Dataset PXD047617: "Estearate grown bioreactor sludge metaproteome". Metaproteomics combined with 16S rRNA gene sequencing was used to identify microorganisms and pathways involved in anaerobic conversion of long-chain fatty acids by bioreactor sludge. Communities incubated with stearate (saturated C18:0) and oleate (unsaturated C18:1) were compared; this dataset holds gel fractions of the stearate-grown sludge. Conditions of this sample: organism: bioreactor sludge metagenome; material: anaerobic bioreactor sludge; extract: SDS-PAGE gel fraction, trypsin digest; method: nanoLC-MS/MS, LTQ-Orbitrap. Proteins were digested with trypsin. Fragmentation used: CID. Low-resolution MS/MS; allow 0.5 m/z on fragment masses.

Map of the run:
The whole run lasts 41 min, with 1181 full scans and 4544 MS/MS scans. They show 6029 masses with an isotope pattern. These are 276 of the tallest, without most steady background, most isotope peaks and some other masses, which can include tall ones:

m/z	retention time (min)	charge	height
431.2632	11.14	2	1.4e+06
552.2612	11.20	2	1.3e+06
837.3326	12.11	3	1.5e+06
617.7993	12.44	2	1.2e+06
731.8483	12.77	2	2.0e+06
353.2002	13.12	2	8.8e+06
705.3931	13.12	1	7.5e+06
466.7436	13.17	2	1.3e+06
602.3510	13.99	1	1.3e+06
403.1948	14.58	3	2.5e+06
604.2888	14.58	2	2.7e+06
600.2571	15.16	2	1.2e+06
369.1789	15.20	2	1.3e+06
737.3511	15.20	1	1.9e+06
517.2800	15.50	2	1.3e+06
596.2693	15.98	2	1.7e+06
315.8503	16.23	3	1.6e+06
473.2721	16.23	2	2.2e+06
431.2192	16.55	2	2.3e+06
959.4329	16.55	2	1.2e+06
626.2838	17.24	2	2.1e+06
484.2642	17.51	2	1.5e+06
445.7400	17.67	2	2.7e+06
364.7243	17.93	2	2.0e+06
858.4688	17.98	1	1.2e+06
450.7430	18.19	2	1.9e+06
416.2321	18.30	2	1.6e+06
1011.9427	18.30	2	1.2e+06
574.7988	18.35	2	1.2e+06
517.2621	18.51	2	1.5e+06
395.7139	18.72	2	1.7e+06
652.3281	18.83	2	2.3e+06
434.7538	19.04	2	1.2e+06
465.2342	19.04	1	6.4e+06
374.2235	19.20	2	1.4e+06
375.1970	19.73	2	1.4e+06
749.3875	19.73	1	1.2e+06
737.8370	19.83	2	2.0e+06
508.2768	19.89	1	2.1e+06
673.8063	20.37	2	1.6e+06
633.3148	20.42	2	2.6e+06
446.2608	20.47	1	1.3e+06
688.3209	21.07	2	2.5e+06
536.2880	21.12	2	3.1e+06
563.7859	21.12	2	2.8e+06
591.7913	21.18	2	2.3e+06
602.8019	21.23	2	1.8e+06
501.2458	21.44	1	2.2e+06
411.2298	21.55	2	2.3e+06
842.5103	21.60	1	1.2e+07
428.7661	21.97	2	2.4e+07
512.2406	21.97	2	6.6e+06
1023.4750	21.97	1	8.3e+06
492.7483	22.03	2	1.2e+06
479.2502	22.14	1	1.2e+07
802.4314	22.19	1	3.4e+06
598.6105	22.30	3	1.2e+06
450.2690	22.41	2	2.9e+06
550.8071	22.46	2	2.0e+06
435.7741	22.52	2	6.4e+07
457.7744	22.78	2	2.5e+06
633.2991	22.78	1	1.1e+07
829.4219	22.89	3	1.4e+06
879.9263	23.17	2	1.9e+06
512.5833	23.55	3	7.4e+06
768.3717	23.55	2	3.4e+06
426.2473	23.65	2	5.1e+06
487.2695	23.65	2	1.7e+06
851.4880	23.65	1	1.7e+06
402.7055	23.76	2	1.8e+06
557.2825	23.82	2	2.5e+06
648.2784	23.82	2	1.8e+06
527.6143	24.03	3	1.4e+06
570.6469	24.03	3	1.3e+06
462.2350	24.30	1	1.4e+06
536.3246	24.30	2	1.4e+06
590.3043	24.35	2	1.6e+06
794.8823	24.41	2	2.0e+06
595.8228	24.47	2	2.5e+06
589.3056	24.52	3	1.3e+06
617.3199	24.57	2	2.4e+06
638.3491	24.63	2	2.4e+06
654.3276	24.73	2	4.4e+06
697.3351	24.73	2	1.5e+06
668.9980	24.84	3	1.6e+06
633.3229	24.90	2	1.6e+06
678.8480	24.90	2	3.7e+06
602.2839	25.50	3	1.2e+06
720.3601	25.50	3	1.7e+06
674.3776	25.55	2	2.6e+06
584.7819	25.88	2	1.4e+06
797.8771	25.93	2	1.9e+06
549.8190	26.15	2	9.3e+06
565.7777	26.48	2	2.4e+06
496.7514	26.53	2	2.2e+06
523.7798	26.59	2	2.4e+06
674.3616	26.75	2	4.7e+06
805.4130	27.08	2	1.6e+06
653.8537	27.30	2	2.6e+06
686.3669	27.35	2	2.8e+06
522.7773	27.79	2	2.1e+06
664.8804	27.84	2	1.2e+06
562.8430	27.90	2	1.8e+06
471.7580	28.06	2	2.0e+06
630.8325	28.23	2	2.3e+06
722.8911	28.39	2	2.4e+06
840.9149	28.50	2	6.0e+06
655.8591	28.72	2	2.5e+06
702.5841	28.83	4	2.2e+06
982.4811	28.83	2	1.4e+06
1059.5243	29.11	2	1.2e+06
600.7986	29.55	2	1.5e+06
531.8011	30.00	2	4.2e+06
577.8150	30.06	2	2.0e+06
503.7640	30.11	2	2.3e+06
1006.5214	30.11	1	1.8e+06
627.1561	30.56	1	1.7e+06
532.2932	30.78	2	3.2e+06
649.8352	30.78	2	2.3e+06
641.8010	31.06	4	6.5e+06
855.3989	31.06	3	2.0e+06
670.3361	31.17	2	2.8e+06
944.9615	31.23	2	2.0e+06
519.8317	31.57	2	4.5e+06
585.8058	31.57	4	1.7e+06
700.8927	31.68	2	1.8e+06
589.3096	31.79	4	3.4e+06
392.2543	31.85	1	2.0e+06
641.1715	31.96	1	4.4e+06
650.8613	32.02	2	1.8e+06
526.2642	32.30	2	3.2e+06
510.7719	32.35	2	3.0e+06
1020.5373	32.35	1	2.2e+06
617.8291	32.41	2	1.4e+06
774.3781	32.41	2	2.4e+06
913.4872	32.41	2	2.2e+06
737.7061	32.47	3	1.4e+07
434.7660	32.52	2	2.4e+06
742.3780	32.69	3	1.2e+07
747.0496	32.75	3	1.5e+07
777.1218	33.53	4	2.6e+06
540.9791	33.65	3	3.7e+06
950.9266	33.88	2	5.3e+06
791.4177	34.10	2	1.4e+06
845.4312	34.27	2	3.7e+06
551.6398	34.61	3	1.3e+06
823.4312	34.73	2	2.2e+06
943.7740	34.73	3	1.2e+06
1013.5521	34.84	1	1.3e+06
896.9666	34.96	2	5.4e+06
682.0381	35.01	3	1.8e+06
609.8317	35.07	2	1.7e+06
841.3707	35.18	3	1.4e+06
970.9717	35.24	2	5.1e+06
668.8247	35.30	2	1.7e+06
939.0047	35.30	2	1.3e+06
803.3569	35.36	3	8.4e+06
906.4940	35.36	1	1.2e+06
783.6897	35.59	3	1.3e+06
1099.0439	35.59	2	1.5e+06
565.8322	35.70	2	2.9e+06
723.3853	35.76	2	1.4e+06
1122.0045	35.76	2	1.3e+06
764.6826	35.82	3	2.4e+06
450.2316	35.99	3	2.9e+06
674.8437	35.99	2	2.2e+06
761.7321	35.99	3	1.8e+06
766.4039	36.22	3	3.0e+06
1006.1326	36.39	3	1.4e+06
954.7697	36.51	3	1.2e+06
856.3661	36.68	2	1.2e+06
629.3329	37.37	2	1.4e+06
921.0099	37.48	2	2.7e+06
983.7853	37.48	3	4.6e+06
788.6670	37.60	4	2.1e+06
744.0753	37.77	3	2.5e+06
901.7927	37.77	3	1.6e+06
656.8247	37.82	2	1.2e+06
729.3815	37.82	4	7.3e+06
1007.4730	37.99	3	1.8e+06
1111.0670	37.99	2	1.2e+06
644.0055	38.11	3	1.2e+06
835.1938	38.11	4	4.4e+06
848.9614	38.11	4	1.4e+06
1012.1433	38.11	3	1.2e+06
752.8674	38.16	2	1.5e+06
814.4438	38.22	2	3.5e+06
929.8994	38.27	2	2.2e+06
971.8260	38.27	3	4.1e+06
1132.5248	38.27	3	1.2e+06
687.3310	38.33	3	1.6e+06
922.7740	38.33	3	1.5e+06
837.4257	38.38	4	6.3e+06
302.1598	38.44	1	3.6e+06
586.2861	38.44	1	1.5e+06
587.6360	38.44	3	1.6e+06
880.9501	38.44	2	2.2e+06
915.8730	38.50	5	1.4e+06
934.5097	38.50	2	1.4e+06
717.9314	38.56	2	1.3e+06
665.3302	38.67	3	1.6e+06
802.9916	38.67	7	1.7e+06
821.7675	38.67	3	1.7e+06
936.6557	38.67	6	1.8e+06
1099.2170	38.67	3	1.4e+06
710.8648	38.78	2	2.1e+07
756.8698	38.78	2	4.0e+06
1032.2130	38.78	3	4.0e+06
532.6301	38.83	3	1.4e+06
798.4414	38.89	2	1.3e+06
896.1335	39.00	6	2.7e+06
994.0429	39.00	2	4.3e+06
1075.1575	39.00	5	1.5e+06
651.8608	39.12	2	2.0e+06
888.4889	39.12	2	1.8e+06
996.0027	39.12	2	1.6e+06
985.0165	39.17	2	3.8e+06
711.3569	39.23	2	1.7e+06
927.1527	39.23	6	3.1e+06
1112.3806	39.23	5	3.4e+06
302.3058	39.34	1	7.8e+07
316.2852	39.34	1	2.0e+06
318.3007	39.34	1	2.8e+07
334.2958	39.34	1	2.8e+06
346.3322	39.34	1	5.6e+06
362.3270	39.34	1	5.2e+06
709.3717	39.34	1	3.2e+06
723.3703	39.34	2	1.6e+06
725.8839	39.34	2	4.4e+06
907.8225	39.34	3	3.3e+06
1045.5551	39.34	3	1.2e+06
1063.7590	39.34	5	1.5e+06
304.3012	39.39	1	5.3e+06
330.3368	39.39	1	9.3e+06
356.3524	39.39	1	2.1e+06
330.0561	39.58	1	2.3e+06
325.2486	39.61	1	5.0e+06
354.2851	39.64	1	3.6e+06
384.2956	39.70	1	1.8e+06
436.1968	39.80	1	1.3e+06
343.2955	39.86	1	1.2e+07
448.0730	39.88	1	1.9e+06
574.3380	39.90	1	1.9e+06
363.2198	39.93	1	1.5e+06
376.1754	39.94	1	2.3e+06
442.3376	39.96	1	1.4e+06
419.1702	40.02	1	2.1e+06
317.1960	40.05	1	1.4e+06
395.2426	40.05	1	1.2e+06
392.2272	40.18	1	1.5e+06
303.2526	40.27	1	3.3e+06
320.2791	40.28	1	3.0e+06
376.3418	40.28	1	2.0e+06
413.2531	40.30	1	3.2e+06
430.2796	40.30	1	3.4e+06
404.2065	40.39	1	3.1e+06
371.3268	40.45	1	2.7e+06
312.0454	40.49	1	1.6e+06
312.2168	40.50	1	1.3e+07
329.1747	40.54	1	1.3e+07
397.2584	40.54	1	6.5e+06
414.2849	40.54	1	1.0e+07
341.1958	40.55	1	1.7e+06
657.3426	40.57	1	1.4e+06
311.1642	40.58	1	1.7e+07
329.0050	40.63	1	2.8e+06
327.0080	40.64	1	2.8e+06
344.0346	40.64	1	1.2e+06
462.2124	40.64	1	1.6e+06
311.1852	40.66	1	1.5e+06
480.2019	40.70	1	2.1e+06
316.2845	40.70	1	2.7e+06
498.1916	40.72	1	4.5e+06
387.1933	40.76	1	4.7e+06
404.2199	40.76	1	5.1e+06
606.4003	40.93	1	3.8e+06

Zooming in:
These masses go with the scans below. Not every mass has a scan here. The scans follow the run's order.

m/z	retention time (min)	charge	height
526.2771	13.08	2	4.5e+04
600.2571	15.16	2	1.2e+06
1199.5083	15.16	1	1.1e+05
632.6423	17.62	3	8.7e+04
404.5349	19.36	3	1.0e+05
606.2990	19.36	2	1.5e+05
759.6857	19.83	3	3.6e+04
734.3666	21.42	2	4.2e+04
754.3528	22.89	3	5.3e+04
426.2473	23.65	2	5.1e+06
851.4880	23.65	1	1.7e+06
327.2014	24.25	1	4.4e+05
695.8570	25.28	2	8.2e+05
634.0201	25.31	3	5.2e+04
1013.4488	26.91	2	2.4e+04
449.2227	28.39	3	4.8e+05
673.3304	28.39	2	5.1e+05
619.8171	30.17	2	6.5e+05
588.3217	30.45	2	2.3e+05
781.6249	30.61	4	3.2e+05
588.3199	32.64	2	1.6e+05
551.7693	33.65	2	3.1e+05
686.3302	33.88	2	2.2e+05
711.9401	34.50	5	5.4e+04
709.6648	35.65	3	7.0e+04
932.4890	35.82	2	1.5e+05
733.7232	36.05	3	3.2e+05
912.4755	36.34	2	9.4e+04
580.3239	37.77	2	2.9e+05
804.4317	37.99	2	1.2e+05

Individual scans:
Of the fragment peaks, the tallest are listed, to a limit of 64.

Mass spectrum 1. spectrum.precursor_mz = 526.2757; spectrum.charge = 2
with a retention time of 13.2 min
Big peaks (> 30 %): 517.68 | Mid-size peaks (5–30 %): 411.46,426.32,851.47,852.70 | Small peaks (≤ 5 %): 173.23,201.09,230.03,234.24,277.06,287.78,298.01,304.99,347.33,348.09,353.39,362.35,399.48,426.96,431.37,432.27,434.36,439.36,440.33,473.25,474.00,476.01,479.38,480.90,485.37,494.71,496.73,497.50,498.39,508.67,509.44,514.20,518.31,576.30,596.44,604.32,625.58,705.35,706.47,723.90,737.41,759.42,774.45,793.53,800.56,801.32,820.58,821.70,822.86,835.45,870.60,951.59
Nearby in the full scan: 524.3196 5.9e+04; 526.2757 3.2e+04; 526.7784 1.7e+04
ID: TVM(ox)QQTLSK
Chance of being right: 95%
Peak assignments: 347.33 y3, 851.47 y7, 426.32 y7++, 201.09 b2, 604.32 b5, 431.37 y4-NH3, 173.23 a2, 517.68 precursor-H2O++

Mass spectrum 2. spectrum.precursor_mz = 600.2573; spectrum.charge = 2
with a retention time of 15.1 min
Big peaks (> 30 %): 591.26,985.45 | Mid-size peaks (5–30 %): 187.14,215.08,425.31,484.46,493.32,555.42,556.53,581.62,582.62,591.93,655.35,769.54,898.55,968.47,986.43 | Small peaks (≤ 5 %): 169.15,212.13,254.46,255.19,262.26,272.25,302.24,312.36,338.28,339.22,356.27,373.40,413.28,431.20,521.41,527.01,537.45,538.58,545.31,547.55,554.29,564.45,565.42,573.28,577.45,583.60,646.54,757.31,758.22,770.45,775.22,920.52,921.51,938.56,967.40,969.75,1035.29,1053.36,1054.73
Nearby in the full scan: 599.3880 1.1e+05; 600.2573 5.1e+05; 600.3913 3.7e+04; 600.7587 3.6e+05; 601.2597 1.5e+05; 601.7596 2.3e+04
ID: DVSENTEYDK
Chance of being right: 99%
Peak assignments: 262.26 y2, 425.31 y3, 554.29 y4, 655.35 y5, 769.54 y6, 898.55 y7, 985.45 y8, 493.32 y8++, 215.08 b2, 545.31 b5, 775.22 b7, 938.56 b8, 1053.36 b9, 537.45 y4-NH3, 967.40 y8-H2O, 968.47 y8-NH3, 484.46 y8-H2O++, 413.28 b4-H2O, 920.52 b8-H2O, 187.14 a2, 591.26 precursor-H2O++, 770.45 y6 isotope, 986.43 y8 isotope

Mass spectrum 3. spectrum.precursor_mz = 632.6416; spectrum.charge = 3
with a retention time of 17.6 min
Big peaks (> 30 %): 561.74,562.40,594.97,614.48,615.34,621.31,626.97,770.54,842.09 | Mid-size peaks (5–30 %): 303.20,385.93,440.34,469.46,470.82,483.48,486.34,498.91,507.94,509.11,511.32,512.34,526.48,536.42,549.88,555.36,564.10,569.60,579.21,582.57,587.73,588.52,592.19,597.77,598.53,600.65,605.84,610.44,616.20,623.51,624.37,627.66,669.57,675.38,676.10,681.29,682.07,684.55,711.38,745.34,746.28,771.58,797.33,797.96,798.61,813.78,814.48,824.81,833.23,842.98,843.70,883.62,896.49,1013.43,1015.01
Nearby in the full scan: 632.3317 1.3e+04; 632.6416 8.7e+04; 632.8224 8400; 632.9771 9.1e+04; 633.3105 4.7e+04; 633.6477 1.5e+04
ID: NVGHQGEYAGITSAAHAGR
Chance of being right: 99%
Peak assignments: 303.20 y3, 440.34 y4, 511.32 y5, 582.57 y6, 669.57 y7, 770.54 y8, 883.62 y9, 681.29 y14++, 745.34 y15++, 813.78 y16++, 842.09 y17++, 561.74 y17+++, 594.97 y18+++, 536.42 b5, 1013.43 b10, 564.10 b11++, 614.48 b12++, 833.23 b17++ or y17-H2O++, 626.97 precursor-H2O+++, 512.34 y5 isotope, 771.58 y8 isotope

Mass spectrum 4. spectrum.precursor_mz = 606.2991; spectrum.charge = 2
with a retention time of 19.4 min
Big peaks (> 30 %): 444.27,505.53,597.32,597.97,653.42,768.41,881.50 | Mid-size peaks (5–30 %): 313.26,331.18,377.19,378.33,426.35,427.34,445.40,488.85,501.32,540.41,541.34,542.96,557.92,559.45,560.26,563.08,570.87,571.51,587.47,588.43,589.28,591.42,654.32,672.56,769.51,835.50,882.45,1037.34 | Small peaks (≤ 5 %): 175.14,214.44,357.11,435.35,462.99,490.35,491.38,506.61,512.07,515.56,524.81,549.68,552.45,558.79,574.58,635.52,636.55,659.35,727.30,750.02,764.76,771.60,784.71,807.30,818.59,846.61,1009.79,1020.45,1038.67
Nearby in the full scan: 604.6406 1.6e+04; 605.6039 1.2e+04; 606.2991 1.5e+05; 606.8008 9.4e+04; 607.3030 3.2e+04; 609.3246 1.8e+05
ID: SDKIDLYSDR
Chance of being right: 95%
Peak assignments: 377.19 y3, 540.41 y4, 653.42 y5, 768.41 y6, 881.50 y7, 505.53 y8++, 563.08 y9++, 331.18 b3, 444.27 b4, 559.45 b5, 672.56 b6, 835.50 b7, 313.26 b3-H2O, 426.35 b4-H2O, 427.34 b4-NH3, 1020.45 b9-NH3, 597.32 precursor-H2O++, 445.40 b4 isotope, 560.26 b5 isotope, 654.32 y5 isotope, 769.51 y6 isotope, 882.45 y7 isotope

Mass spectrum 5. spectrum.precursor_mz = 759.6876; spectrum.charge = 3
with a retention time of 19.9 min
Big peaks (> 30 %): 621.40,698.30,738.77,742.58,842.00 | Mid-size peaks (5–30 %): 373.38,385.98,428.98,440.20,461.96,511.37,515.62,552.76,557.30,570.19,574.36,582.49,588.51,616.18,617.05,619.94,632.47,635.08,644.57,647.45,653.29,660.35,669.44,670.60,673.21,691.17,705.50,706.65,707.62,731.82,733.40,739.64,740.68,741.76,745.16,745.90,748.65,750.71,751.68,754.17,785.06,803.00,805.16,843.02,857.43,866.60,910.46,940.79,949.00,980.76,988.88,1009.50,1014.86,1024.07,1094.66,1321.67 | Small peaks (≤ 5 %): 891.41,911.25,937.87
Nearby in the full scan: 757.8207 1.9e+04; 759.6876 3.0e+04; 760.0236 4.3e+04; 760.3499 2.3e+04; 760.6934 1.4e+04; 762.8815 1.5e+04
Against scan 3, this peptide measures about 381.14 Da heavier. Shared peaks include that scan's y4, y5, y6, y15++ and y17++.
ID: YAM(ox)NVGHQGEYAGITSAAHAGR
Chance of being right: 90%
Peak assignments: 440.20 y4, 511.37 y5, 582.49 y6, 385.98 y8++, 940.79 y10, 745.16 y15++, 842.00 y17++, 891.41 y18++, 866.60 y9-NH3, 660.35 b12-H2O++, 669.44 y7 or b12++

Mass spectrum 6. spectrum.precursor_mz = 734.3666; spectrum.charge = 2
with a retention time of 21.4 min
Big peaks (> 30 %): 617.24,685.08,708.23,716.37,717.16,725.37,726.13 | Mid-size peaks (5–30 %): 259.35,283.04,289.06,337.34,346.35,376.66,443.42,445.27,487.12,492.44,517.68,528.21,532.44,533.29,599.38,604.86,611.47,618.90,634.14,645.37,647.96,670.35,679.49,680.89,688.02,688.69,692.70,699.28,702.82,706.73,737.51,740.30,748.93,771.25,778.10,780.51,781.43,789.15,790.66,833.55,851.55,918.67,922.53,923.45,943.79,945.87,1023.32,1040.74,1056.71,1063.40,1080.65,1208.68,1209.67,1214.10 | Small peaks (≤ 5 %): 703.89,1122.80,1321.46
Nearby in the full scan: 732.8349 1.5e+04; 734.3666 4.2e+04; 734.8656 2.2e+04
ID: VC(cam)QGTAATFSVQAK
Chance of being right: 99%
Peak assignments: 346.35 y3, 532.44 y5, 679.49 y6, 780.51 y7, 851.55 y8, 922.53 y9, 1080.65 y11, 1208.68 y12, 604.86 y12++, 685.08 y13++, 617.24 b6, 1122.80 b11, 833.55 y8-H2O, 528.21 b5-H2O, 599.38 b6-H2O, 670.35 b7-H2O, 771.25 b8-H2O, 445.27 b4 or y4, 1023.32 b10 or y10, 725.37 precursor-H2O++, 781.43 y7 isotope, 1209.67 y12 isotope

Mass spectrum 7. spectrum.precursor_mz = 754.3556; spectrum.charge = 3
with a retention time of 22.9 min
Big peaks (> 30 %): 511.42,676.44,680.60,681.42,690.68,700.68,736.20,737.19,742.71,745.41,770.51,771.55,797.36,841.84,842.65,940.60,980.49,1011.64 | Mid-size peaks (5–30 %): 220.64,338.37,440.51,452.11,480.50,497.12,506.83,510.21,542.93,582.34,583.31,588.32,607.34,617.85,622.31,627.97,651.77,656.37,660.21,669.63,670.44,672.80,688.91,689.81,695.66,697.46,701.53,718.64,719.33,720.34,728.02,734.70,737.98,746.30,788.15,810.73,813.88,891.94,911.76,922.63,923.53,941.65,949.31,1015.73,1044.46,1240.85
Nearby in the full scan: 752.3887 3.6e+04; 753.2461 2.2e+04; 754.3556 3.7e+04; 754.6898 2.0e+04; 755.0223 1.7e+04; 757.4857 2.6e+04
Relative to scan 5, this peptide measures about 16.00 Da lighter. Recurring here: scan 5's y5, y6, y10 and y17++.
ID: YAMNVGHQGEYAGITSAAHAGR
Chance of being right: 99%
Peak assignments: 511.42 y5, 582.34 y6, 770.51 y8, 940.60 y10, 1011.64 y11, 542.93 y16+++, 841.84 y17++, 676.44 y20+++, 689.81 b13++, 797.36 b15++, 911.76 b18++, 1015.73 b20++, 922.63 y10-H2O, 923.53 y10-NH3, 788.15 b15-H2O++, 941.65 y10 isotope

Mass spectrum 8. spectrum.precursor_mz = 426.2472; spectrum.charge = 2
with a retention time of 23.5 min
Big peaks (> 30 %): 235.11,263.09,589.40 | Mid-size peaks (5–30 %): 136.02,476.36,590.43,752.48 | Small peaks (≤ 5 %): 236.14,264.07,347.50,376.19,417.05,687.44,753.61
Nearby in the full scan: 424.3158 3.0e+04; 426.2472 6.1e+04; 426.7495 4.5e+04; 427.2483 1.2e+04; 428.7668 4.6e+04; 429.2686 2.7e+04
ID: VYLELSK
Chance of being right: 98%
Peak assignments: 476.36 y4, 589.40 y5, 752.48 y6, 263.09 b2, 376.19 b3, 687.44 b6-H2O, 235.11 a2, 136.02 Y immonium, 590.43 y5 isotope, 753.61 y6 isotope

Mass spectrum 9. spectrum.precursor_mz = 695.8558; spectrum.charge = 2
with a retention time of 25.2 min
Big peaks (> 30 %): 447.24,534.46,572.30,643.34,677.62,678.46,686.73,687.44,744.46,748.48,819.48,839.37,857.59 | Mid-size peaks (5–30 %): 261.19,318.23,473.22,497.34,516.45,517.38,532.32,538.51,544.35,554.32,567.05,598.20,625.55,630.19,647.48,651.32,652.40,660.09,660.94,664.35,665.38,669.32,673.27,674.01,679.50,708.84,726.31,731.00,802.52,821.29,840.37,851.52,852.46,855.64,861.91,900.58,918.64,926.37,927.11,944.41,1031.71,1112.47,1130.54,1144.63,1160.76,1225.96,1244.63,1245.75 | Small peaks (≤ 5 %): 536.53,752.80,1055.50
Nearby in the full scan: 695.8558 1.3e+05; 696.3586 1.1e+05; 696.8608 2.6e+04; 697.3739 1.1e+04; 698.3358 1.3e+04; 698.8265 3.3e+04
ID: TEELVATISEGNK
Chance of being right: 99%
Peak assignments: 261.19 y2, 318.23 y3, 447.24 y4, 534.46 y5, 647.48 y6, 748.48 y7, 819.48 y8, 918.64 y9, 1031.71 y10, 1160.76 y11, 473.22 b4, 572.30 b5, 643.34 b6, 744.46 b7, 857.59 b8, 944.41 b9, 1130.54 b11, 1244.63 b12, 517.38 y5-NH3, 802.52 y8-NH3, 900.58 y9-H2O, 554.32 b5-H2O, 625.55 b6-H2O, 726.31 b7-H2O, 1055.50 b10-H2O, 1112.47 b11-H2O, 544.35 a5, 516.45 y10++ or y5-H2O, 686.73 precursor-H2O++, 1245.75 b12 isotope

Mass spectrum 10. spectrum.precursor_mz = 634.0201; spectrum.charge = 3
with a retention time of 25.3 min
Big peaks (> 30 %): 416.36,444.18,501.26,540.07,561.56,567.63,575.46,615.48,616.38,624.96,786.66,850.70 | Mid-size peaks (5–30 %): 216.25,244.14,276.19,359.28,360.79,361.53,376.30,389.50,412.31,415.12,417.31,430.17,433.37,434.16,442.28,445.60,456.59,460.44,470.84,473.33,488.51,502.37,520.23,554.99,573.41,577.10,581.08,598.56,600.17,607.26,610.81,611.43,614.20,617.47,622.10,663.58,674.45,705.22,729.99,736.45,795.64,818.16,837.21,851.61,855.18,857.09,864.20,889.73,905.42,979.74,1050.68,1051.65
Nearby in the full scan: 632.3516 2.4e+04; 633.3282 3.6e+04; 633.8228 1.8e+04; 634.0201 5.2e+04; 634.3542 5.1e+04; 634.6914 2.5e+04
ID: TVQITKPDQSQVSVLTR
Chance of being right: 99%
Peak assignments: 276.19 y2, 488.51 y4, 575.46 y5, 674.45 y6, 889.73 y8, 445.60 y8++, 615.48 y11++, 729.99 y13++, 786.66 y14++, 850.70 y15++, 567.63 y15+++, 614.20 b11++, 663.58 b12++, 433.37 b8-H2O++, 442.28 b4 or b8++

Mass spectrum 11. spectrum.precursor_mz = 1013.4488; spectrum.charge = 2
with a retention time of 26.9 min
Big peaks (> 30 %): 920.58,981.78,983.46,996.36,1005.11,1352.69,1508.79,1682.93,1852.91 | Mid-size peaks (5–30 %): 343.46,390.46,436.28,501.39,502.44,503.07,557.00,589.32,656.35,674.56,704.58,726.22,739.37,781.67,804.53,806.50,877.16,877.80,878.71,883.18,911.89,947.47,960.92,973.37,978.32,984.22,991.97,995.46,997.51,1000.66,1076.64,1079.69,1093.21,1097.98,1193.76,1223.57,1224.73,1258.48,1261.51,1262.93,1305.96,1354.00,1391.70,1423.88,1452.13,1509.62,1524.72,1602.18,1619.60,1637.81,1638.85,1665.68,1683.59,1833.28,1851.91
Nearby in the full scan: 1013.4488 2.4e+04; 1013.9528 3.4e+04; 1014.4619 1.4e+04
ID: SVSDEGVEM(ox)ENEDSLTLR
Chance of being right: 99%
Peak assignments: 502.44 y4, 704.58 y6, 947.47 y8, 1076.64 y9, 1223.57 y10, 1352.69 y11, 1508.79 y13, 877.16 y15++, 920.58 y16++, 674.56 b7, 1524.72 b14, 1851.91 b17, 656.35 b7-H2O, 1637.81 y14 or b15, 1509.62 y13 isotope

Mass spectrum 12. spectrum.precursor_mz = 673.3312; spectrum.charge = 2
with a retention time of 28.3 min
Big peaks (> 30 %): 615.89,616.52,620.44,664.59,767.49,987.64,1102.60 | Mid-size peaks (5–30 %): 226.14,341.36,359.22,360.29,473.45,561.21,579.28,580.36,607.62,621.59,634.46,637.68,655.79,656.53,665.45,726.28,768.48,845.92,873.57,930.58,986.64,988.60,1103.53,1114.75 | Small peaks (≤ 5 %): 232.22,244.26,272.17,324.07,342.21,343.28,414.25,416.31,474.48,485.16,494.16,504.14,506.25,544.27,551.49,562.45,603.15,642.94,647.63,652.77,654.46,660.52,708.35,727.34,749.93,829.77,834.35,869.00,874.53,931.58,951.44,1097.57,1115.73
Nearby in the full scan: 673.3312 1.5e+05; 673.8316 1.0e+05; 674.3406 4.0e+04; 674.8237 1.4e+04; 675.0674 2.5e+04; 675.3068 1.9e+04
ID: DKDGYFFIQGR
Chance of being right: 99%
Peak assignments: 232.22 y2, 360.29 y3, 473.45 y4, 620.44 y5, 767.49 y6, 930.58 y7, 987.64 y8, 1102.60 y9, 615.89 y10++, 244.26 b2, 359.22 b3, 416.31 b4, 579.28 b5, 726.28 b6, 873.57 b7, 986.64 b8, 1114.75 b9, 226.14 b2-H2O, 341.36 b3-H2O, 708.35 b6-H2O, 1097.57 b9-NH3, 664.59 precursor-H2O++, 474.48 y4 isotope, 580.36 b5 isotope, 621.59 y5 isotope, 727.34 b6 isotope, 768.48 y6 isotope, 874.53 b7 isotope, 931.58 y7 isotope, 988.60 y8 isotope, 1103.53 y9 isotope, 1115.73 b9 isotope

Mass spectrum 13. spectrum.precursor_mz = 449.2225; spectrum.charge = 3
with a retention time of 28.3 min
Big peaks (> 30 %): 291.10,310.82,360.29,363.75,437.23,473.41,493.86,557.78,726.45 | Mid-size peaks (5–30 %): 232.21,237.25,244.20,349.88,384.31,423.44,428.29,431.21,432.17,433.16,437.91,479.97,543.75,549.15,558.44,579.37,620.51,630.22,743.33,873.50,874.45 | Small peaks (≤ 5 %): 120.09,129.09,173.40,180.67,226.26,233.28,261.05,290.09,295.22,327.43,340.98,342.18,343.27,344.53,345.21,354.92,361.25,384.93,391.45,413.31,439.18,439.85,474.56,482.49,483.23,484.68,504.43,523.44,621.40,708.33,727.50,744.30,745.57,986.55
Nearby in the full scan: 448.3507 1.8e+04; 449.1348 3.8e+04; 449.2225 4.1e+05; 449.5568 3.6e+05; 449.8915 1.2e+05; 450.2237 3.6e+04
Same neutral mass as scan 12, at another charge and at about the same time. Shared peaks include that scan's b5, b6, b7, b8, y2, y3, y4 and y5.
ID: DKDGYFFIQGR
Chance of being right: 99%
Peak assignments: 232.21 y2, 360.29 y3, 473.41 y4, 237.25 y4++, 620.51 y5, 310.82 y5++, 384.31 y6++, 244.20 b2, 579.37 b5, 726.45 b6, 363.75 b6++, 873.50 b7, 437.23 b7++, 986.55 b8, 493.86 b8++, 557.78 b9++, 343.27 y3-NH3, 226.26 b2-H2O, 428.29 b7-H2O++, 120.09 F immonium, 361.25 y3 isotope, 474.56 y4 isotope, 621.40 y5 isotope, 727.50 b6 isotope, 874.45 b7 isotope

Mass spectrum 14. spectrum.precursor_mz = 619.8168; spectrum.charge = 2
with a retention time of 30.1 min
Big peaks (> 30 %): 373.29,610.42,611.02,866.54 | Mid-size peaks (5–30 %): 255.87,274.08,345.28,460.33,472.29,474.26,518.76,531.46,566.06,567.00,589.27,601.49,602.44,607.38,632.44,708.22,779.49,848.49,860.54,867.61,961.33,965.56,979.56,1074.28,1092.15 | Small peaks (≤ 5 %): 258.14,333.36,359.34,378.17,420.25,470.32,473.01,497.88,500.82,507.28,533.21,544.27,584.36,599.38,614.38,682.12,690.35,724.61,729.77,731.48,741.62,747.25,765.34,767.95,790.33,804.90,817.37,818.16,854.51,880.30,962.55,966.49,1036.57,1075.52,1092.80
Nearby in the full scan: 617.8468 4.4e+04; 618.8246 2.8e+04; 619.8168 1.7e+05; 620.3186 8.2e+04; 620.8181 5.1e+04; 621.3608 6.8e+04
ID: DSAVSFTGDVIK
Chance of being right: 99%
Peak assignments: 359.34 y3, 474.26 y4, 531.46 y5, 632.44 y6, 779.49 y7, 866.54 y8, 965.56 y9, 1036.57 y10, 274.08 b3, 373.29 b4, 460.33 b5, 607.38 b6, 708.22 b7, 765.34 b8, 880.30 b9, 979.56 b10, 614.38 y6-H2O, 848.49 y8-H2O, 589.27 b6-H2O, 690.35 b7-H2O, 345.28 a4, 610.42 precursor-H2O++, 867.61 y8 isotope, 966.49 y9 isotope

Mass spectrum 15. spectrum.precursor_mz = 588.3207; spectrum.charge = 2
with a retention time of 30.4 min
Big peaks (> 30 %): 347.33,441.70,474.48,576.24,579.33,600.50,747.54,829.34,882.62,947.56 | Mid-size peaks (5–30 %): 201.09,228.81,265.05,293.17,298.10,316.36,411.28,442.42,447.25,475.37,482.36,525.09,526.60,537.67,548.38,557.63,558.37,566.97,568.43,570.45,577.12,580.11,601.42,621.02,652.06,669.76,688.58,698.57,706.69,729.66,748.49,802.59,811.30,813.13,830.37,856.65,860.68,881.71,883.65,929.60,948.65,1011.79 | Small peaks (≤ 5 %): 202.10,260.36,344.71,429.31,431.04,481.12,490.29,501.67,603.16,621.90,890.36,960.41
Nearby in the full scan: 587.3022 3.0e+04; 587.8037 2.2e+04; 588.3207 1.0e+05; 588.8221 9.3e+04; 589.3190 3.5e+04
ID: DISLM(ox)PGVSIK
Chance of being right: 99%
Peak assignments: 260.36 y2, 347.33 y3, 600.50 y6, 747.54 y7, 860.68 y8, 947.56 y9, 474.48 y9++, 316.36 b3, 576.24 b5, 829.34 b8, 929.60 y9-H2O, 298.10 b3-H2O, 411.28 b4-H2O, 558.37 b5-H2O, 811.30 b8-H2O, 201.09 a2, 548.38 a5, 579.33 precursor-H2O++, 577.12 b5 isotope, 601.42 y6 isotope, 748.49 y7 isotope, 830.37 b8 isotope, 948.65 y9 isotope

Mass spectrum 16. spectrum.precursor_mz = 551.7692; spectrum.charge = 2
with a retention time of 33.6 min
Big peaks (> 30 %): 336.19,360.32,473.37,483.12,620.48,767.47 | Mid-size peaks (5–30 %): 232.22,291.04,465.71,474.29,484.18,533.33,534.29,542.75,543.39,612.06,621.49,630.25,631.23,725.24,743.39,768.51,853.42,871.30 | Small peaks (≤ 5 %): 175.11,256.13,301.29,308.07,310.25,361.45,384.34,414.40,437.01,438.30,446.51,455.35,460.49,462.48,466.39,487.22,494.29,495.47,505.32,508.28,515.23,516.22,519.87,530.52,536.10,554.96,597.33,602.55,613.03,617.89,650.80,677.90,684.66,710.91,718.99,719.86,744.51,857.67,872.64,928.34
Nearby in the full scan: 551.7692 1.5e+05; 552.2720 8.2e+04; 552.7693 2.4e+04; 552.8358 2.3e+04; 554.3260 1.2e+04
Relative to scan 13, this peptide measures about 243.12 Da lighter. Shared peaks include scan 13's y2, y3, y4, y5 and y6++. Shifted by that mass: scan 13's b5 to 336.19 (b3 here), b6 to 483.12 (b4 here), b7 to 630.25 (b5 here), b8 to 743.39 (b6 here).
ID: DGYFFIQGR
Chance of being right: 99%
Peak assignments: 175.11 y1, 232.22 y2, 360.32 y3, 473.37 y4, 620.48 y5, 767.47 y6, 384.34 y6++, 465.71 y7++, 494.29 y8++, 336.19 b3, 483.12 b4, 630.25 b5, 743.39 b6, 853.42 b7-H2O, 542.75 precursor-H2O++, 361.45 y3 isotope, 474.29 y4 isotope, 484.18 b4 isotope, 621.49 y5 isotope, 631.23 b5 isotope, 744.51 b6 isotope, 768.51 y6 isotope

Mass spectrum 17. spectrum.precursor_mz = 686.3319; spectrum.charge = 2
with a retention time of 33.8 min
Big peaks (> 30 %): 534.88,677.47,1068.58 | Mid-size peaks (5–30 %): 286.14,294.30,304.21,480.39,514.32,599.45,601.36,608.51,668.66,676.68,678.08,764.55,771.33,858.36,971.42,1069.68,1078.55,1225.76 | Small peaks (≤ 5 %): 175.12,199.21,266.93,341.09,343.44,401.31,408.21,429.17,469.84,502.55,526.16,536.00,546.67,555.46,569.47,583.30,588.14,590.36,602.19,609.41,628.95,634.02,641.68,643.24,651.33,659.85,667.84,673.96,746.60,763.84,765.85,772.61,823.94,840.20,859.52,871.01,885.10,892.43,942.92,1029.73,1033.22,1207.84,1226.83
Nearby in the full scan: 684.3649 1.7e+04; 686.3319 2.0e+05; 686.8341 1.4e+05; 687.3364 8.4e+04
ID: SSEPLSYQWFK
Chance of being right: 99%
Peak assignments: 294.30 y2, 480.39 y3, 608.51 y4, 771.33 y5, 858.36 y6, 1068.58 y8, 534.88 y8++, 599.45 y9++, 175.12 b2, 304.21 b3, 401.31 b4, 514.32 b5, 601.36 b6, 764.55 b7, 892.43 b8, 1078.55 b9, 1225.76 b10, 286.14 b3-H2O, 583.30 b6-H2O, 677.47 precursor-H2O++, 602.19 b6 isotope, 609.41 y4 isotope, 859.52 y6 isotope, 1069.68 y8 isotope, 1226.83 b10 isotope

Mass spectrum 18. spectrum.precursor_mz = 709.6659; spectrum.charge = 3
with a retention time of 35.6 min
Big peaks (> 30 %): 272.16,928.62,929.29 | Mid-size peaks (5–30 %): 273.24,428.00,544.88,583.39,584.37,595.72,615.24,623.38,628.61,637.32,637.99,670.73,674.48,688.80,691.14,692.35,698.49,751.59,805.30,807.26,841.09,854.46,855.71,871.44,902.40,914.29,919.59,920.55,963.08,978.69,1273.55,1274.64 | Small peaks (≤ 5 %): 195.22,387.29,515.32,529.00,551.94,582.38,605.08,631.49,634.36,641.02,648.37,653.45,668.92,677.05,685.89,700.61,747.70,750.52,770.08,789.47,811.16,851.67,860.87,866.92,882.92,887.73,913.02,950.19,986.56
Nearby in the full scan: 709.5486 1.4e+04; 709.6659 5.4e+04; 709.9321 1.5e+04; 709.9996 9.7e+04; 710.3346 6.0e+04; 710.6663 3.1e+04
ID: GNEM(ox)ADLLHEFPELQDPR
Chance of being right: 99%
Peak assignments: 272.16 y2, 387.29 y3, 515.32 y4, 854.46 y7, 428.00 y7++, 691.14 y11++, 914.29 y15++, 978.69 y16++, 1273.55 b11, 637.32 b11++, 685.89 b12++, 750.52 b13++, 807.26 b14++, 928.62 b16++, 628.61 b11-H2O++ or y5, 1274.64 b11 isotope

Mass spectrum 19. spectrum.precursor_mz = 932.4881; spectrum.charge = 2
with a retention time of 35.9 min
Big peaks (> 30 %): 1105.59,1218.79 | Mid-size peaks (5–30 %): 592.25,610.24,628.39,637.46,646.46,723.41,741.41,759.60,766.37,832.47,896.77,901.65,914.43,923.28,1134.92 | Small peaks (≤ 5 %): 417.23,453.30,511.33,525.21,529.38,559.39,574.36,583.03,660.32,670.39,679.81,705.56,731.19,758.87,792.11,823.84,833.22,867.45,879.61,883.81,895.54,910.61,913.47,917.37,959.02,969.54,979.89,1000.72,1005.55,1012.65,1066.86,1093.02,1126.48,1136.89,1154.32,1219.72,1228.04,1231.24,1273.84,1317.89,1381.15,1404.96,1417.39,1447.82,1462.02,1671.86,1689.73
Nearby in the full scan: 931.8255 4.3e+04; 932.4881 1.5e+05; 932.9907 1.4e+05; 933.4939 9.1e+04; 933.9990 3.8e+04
ID: TITSGSVLPLEEGYELR
Chance of being right: 70%
Other contenders: TVTTGSVLPLEEGYELR [20%]
The fragments do not clearly separate these candidates.
Peak assignments, assuming the first: 417.23 y3, 637.46 y5, 766.37 y6, 895.54 y7, 1105.59 y9, 1218.79 y10, 610.24 y10++, 1317.89 y11, 1404.96 y12, 1462.02 y13, 646.46 b7, 759.60 b8, 1447.82 b14, 529.38 b6-H2O, 628.39 b7-H2O, 741.41 b8-H2O, 1671.86 b16-H2O, 923.28 precursor-H2O++, 1219.72 y10 isotope

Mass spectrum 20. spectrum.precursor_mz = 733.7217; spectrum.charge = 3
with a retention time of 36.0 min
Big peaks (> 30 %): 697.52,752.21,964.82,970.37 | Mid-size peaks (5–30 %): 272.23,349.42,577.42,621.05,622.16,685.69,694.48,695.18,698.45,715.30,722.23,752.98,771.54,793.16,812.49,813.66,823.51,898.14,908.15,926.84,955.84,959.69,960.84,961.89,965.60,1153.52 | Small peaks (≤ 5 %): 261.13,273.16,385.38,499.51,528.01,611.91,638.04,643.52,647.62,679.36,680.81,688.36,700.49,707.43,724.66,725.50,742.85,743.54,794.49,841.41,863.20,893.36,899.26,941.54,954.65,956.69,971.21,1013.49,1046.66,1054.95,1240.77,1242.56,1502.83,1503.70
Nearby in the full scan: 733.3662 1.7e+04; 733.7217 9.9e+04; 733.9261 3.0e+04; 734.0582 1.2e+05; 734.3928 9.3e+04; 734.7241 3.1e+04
ID: FISGPLRPADVSFDPTNIPR
Chance of being right: 99%
Peak assignments: 272.23 y2, 385.38 y3, 499.51 y4, 697.52 y6, 349.42 y6++, 812.49 y7, 959.69 y8, 1046.66 y9, 793.16 y14++, 898.14 y16++, 926.84 y17++, 970.37 y18++, 261.13 b2, 771.54 b7, 528.01 b10++, 1153.52 b11, 577.42 b11++, 1240.77 b12, 621.05 b12++, 694.48 b13++, 1502.83 b14, 752.21 b14++, 908.15 b17++, 964.82 b18++, 794.49 y7-H2O, 941.54 y8-H2O, 961.89 y18-NH3++, 685.69 b13-H2O++, 955.84 b18-H2O++, 698.45 y6 isotope, 813.66 y7 isotope

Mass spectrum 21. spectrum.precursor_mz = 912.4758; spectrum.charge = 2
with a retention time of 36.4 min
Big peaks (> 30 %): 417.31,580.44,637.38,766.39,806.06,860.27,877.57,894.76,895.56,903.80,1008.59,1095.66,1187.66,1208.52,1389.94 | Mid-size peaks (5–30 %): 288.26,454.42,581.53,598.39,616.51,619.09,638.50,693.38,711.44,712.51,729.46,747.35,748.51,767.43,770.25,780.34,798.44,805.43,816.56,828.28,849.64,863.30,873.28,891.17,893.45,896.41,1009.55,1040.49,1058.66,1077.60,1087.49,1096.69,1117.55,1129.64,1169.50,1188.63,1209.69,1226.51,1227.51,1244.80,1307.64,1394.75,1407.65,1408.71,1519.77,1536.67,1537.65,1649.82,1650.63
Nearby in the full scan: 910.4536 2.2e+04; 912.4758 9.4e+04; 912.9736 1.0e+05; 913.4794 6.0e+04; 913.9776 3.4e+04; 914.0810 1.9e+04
ID: TIASGSVLSLEEGYELR
Chance of being right: 99%
Peak assignments: 288.26 y2, 417.31 y3, 580.44 y4, 637.38 y5, 766.39 y6, 895.56 y7, 1008.59 y8, 1095.66 y9, 1208.52 y10, 1307.64 y11, 1394.75 y12, 770.25 y14++, 805.43 y15++, 616.51 b7, 729.46 b8, 816.56 b9, 1058.66 b11, 1187.66 b12, 1244.80 b13, 1407.65 b14, 1536.67 b15, 1649.82 b16, 1077.60 y9-H2O, 598.39 b7-H2O, 711.44 b8-H2O, 798.44 b9-H2O, 1040.49 b11-H2O, 1519.77 b15-NH3, 903.80 precursor-H2O++, 581.53 y4 isotope, 638.50 y5 isotope, 712.51 b8-H2O isotope, 767.43 y6 isotope, 896.41 y7 isotope, 1009.55 y8 isotope, 1096.69 y9 isotope, 1188.63 b12 isotope, 1209.69 y10 isotope, 1408.71 b14 isotope, 1537.65 b15 isotope, 1650.63 b16 isotope

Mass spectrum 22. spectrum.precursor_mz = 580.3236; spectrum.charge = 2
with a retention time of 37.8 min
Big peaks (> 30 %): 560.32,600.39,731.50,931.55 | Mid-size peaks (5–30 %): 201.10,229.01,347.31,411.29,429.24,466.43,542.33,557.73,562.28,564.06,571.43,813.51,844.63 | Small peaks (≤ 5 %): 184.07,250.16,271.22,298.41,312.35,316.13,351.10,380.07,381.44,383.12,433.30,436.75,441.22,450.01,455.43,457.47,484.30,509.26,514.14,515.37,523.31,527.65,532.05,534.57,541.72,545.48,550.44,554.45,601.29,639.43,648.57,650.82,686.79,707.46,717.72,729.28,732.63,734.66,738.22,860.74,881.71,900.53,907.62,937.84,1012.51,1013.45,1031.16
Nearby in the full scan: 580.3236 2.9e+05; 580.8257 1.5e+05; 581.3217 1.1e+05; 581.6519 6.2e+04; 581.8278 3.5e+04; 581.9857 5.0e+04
Compared with scan 15, this peptide measures about 15.99 Da lighter. Recurring here: scan 15's b3, y3 and y6. Shifted by that mass: that scan's b5 to 560.32, b8 to 813.51, y7 to 731.50, y8 to 844.63, y9 to 931.55.
ID: DISLMPGVSIK
Chance of being right: 99%
Peak assignments: 347.31 y3, 600.39 y6, 731.50 y7, 844.63 y8, 931.55 y9, 466.43 y9++, 229.01 b2, 316.13 b3, 429.24 b4, 560.32 b5, 813.51 b8, 1013.45 b10, 411.29 b4-H2O, 542.33 b5-H2O, 639.43 b6-H2O, 201.10 a2, 571.43 precursor-H2O++, 601.29 y6 isotope, 732.63 y7 isotope

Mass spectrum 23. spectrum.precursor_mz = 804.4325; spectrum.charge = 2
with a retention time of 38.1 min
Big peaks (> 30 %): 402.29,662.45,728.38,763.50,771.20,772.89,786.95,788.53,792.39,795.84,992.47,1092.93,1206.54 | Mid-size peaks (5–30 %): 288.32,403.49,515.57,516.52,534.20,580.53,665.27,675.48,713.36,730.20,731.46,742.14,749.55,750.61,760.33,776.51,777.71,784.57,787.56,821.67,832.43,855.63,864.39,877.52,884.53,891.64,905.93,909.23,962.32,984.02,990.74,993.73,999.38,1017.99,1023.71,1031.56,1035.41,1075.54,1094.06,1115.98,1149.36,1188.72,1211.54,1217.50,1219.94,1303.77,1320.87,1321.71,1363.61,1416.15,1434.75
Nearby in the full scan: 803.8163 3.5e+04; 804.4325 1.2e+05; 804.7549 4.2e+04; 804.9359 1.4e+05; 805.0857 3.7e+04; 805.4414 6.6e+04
ID: M(ox)LQQTLTNFINLR
Chance of being right: 99%
Peak assignments: 288.32 y2, 402.29 y3, 662.45 y5, 776.51 y6, 877.52 y7, 990.74 y8, 731.46 b6, 832.43 b7, 1206.54 b10, 713.36 b6-H2O, 1075.54 b9-H2O, 1188.72 b10-H2O, 1303.77 b11-NH3, 795.84 precursor-H2O++, 403.49 y3 isotope

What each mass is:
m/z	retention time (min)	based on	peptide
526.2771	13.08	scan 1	TVM(ox)QQTLSK
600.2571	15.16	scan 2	DVSENTEYDK
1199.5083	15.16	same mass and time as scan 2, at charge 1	DVSENTEYDK
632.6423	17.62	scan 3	NVGHQGEYAGITSAAHAGR
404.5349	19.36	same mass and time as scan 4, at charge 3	SDKIDLYSDR
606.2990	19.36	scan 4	SDKIDLYSDR
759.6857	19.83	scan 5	YAM(ox)NVGHQGEYAGITSAAHAGR
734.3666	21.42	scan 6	VC(cam)QGTAATFSVQAK
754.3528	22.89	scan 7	YAMNVGHQGEYAGITSAAHAGR
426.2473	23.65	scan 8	VYLELSK
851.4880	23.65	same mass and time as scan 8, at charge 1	VYLELSK
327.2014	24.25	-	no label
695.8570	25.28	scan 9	TEELVATISEGNK
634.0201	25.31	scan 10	TVQITKPDQSQVSVLTR
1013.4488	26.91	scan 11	SVSDEGVEM(ox)ENEDSLTLR
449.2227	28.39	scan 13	DKDGYFFIQGR
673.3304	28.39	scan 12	DKDGYFFIQGR
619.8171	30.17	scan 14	DSAVSFTGDVIK
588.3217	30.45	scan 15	DISLM(ox)PGVSIK
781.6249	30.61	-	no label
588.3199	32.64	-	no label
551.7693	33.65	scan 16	DGYFFIQGR
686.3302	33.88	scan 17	SSEPLSYQWFK
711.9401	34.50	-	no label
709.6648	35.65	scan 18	GNEM(ox)ADLLHEFPELQDPR
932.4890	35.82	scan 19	TITSGSVLPLEEGYELR (uncertain)
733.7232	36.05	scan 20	FISGPLRPADVSFDPTNIPR
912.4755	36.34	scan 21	TIASGSVLSLEEGYELR
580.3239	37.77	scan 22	DISLMPGVSIK
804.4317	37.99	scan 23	M(ox)LQQTLTNFINLR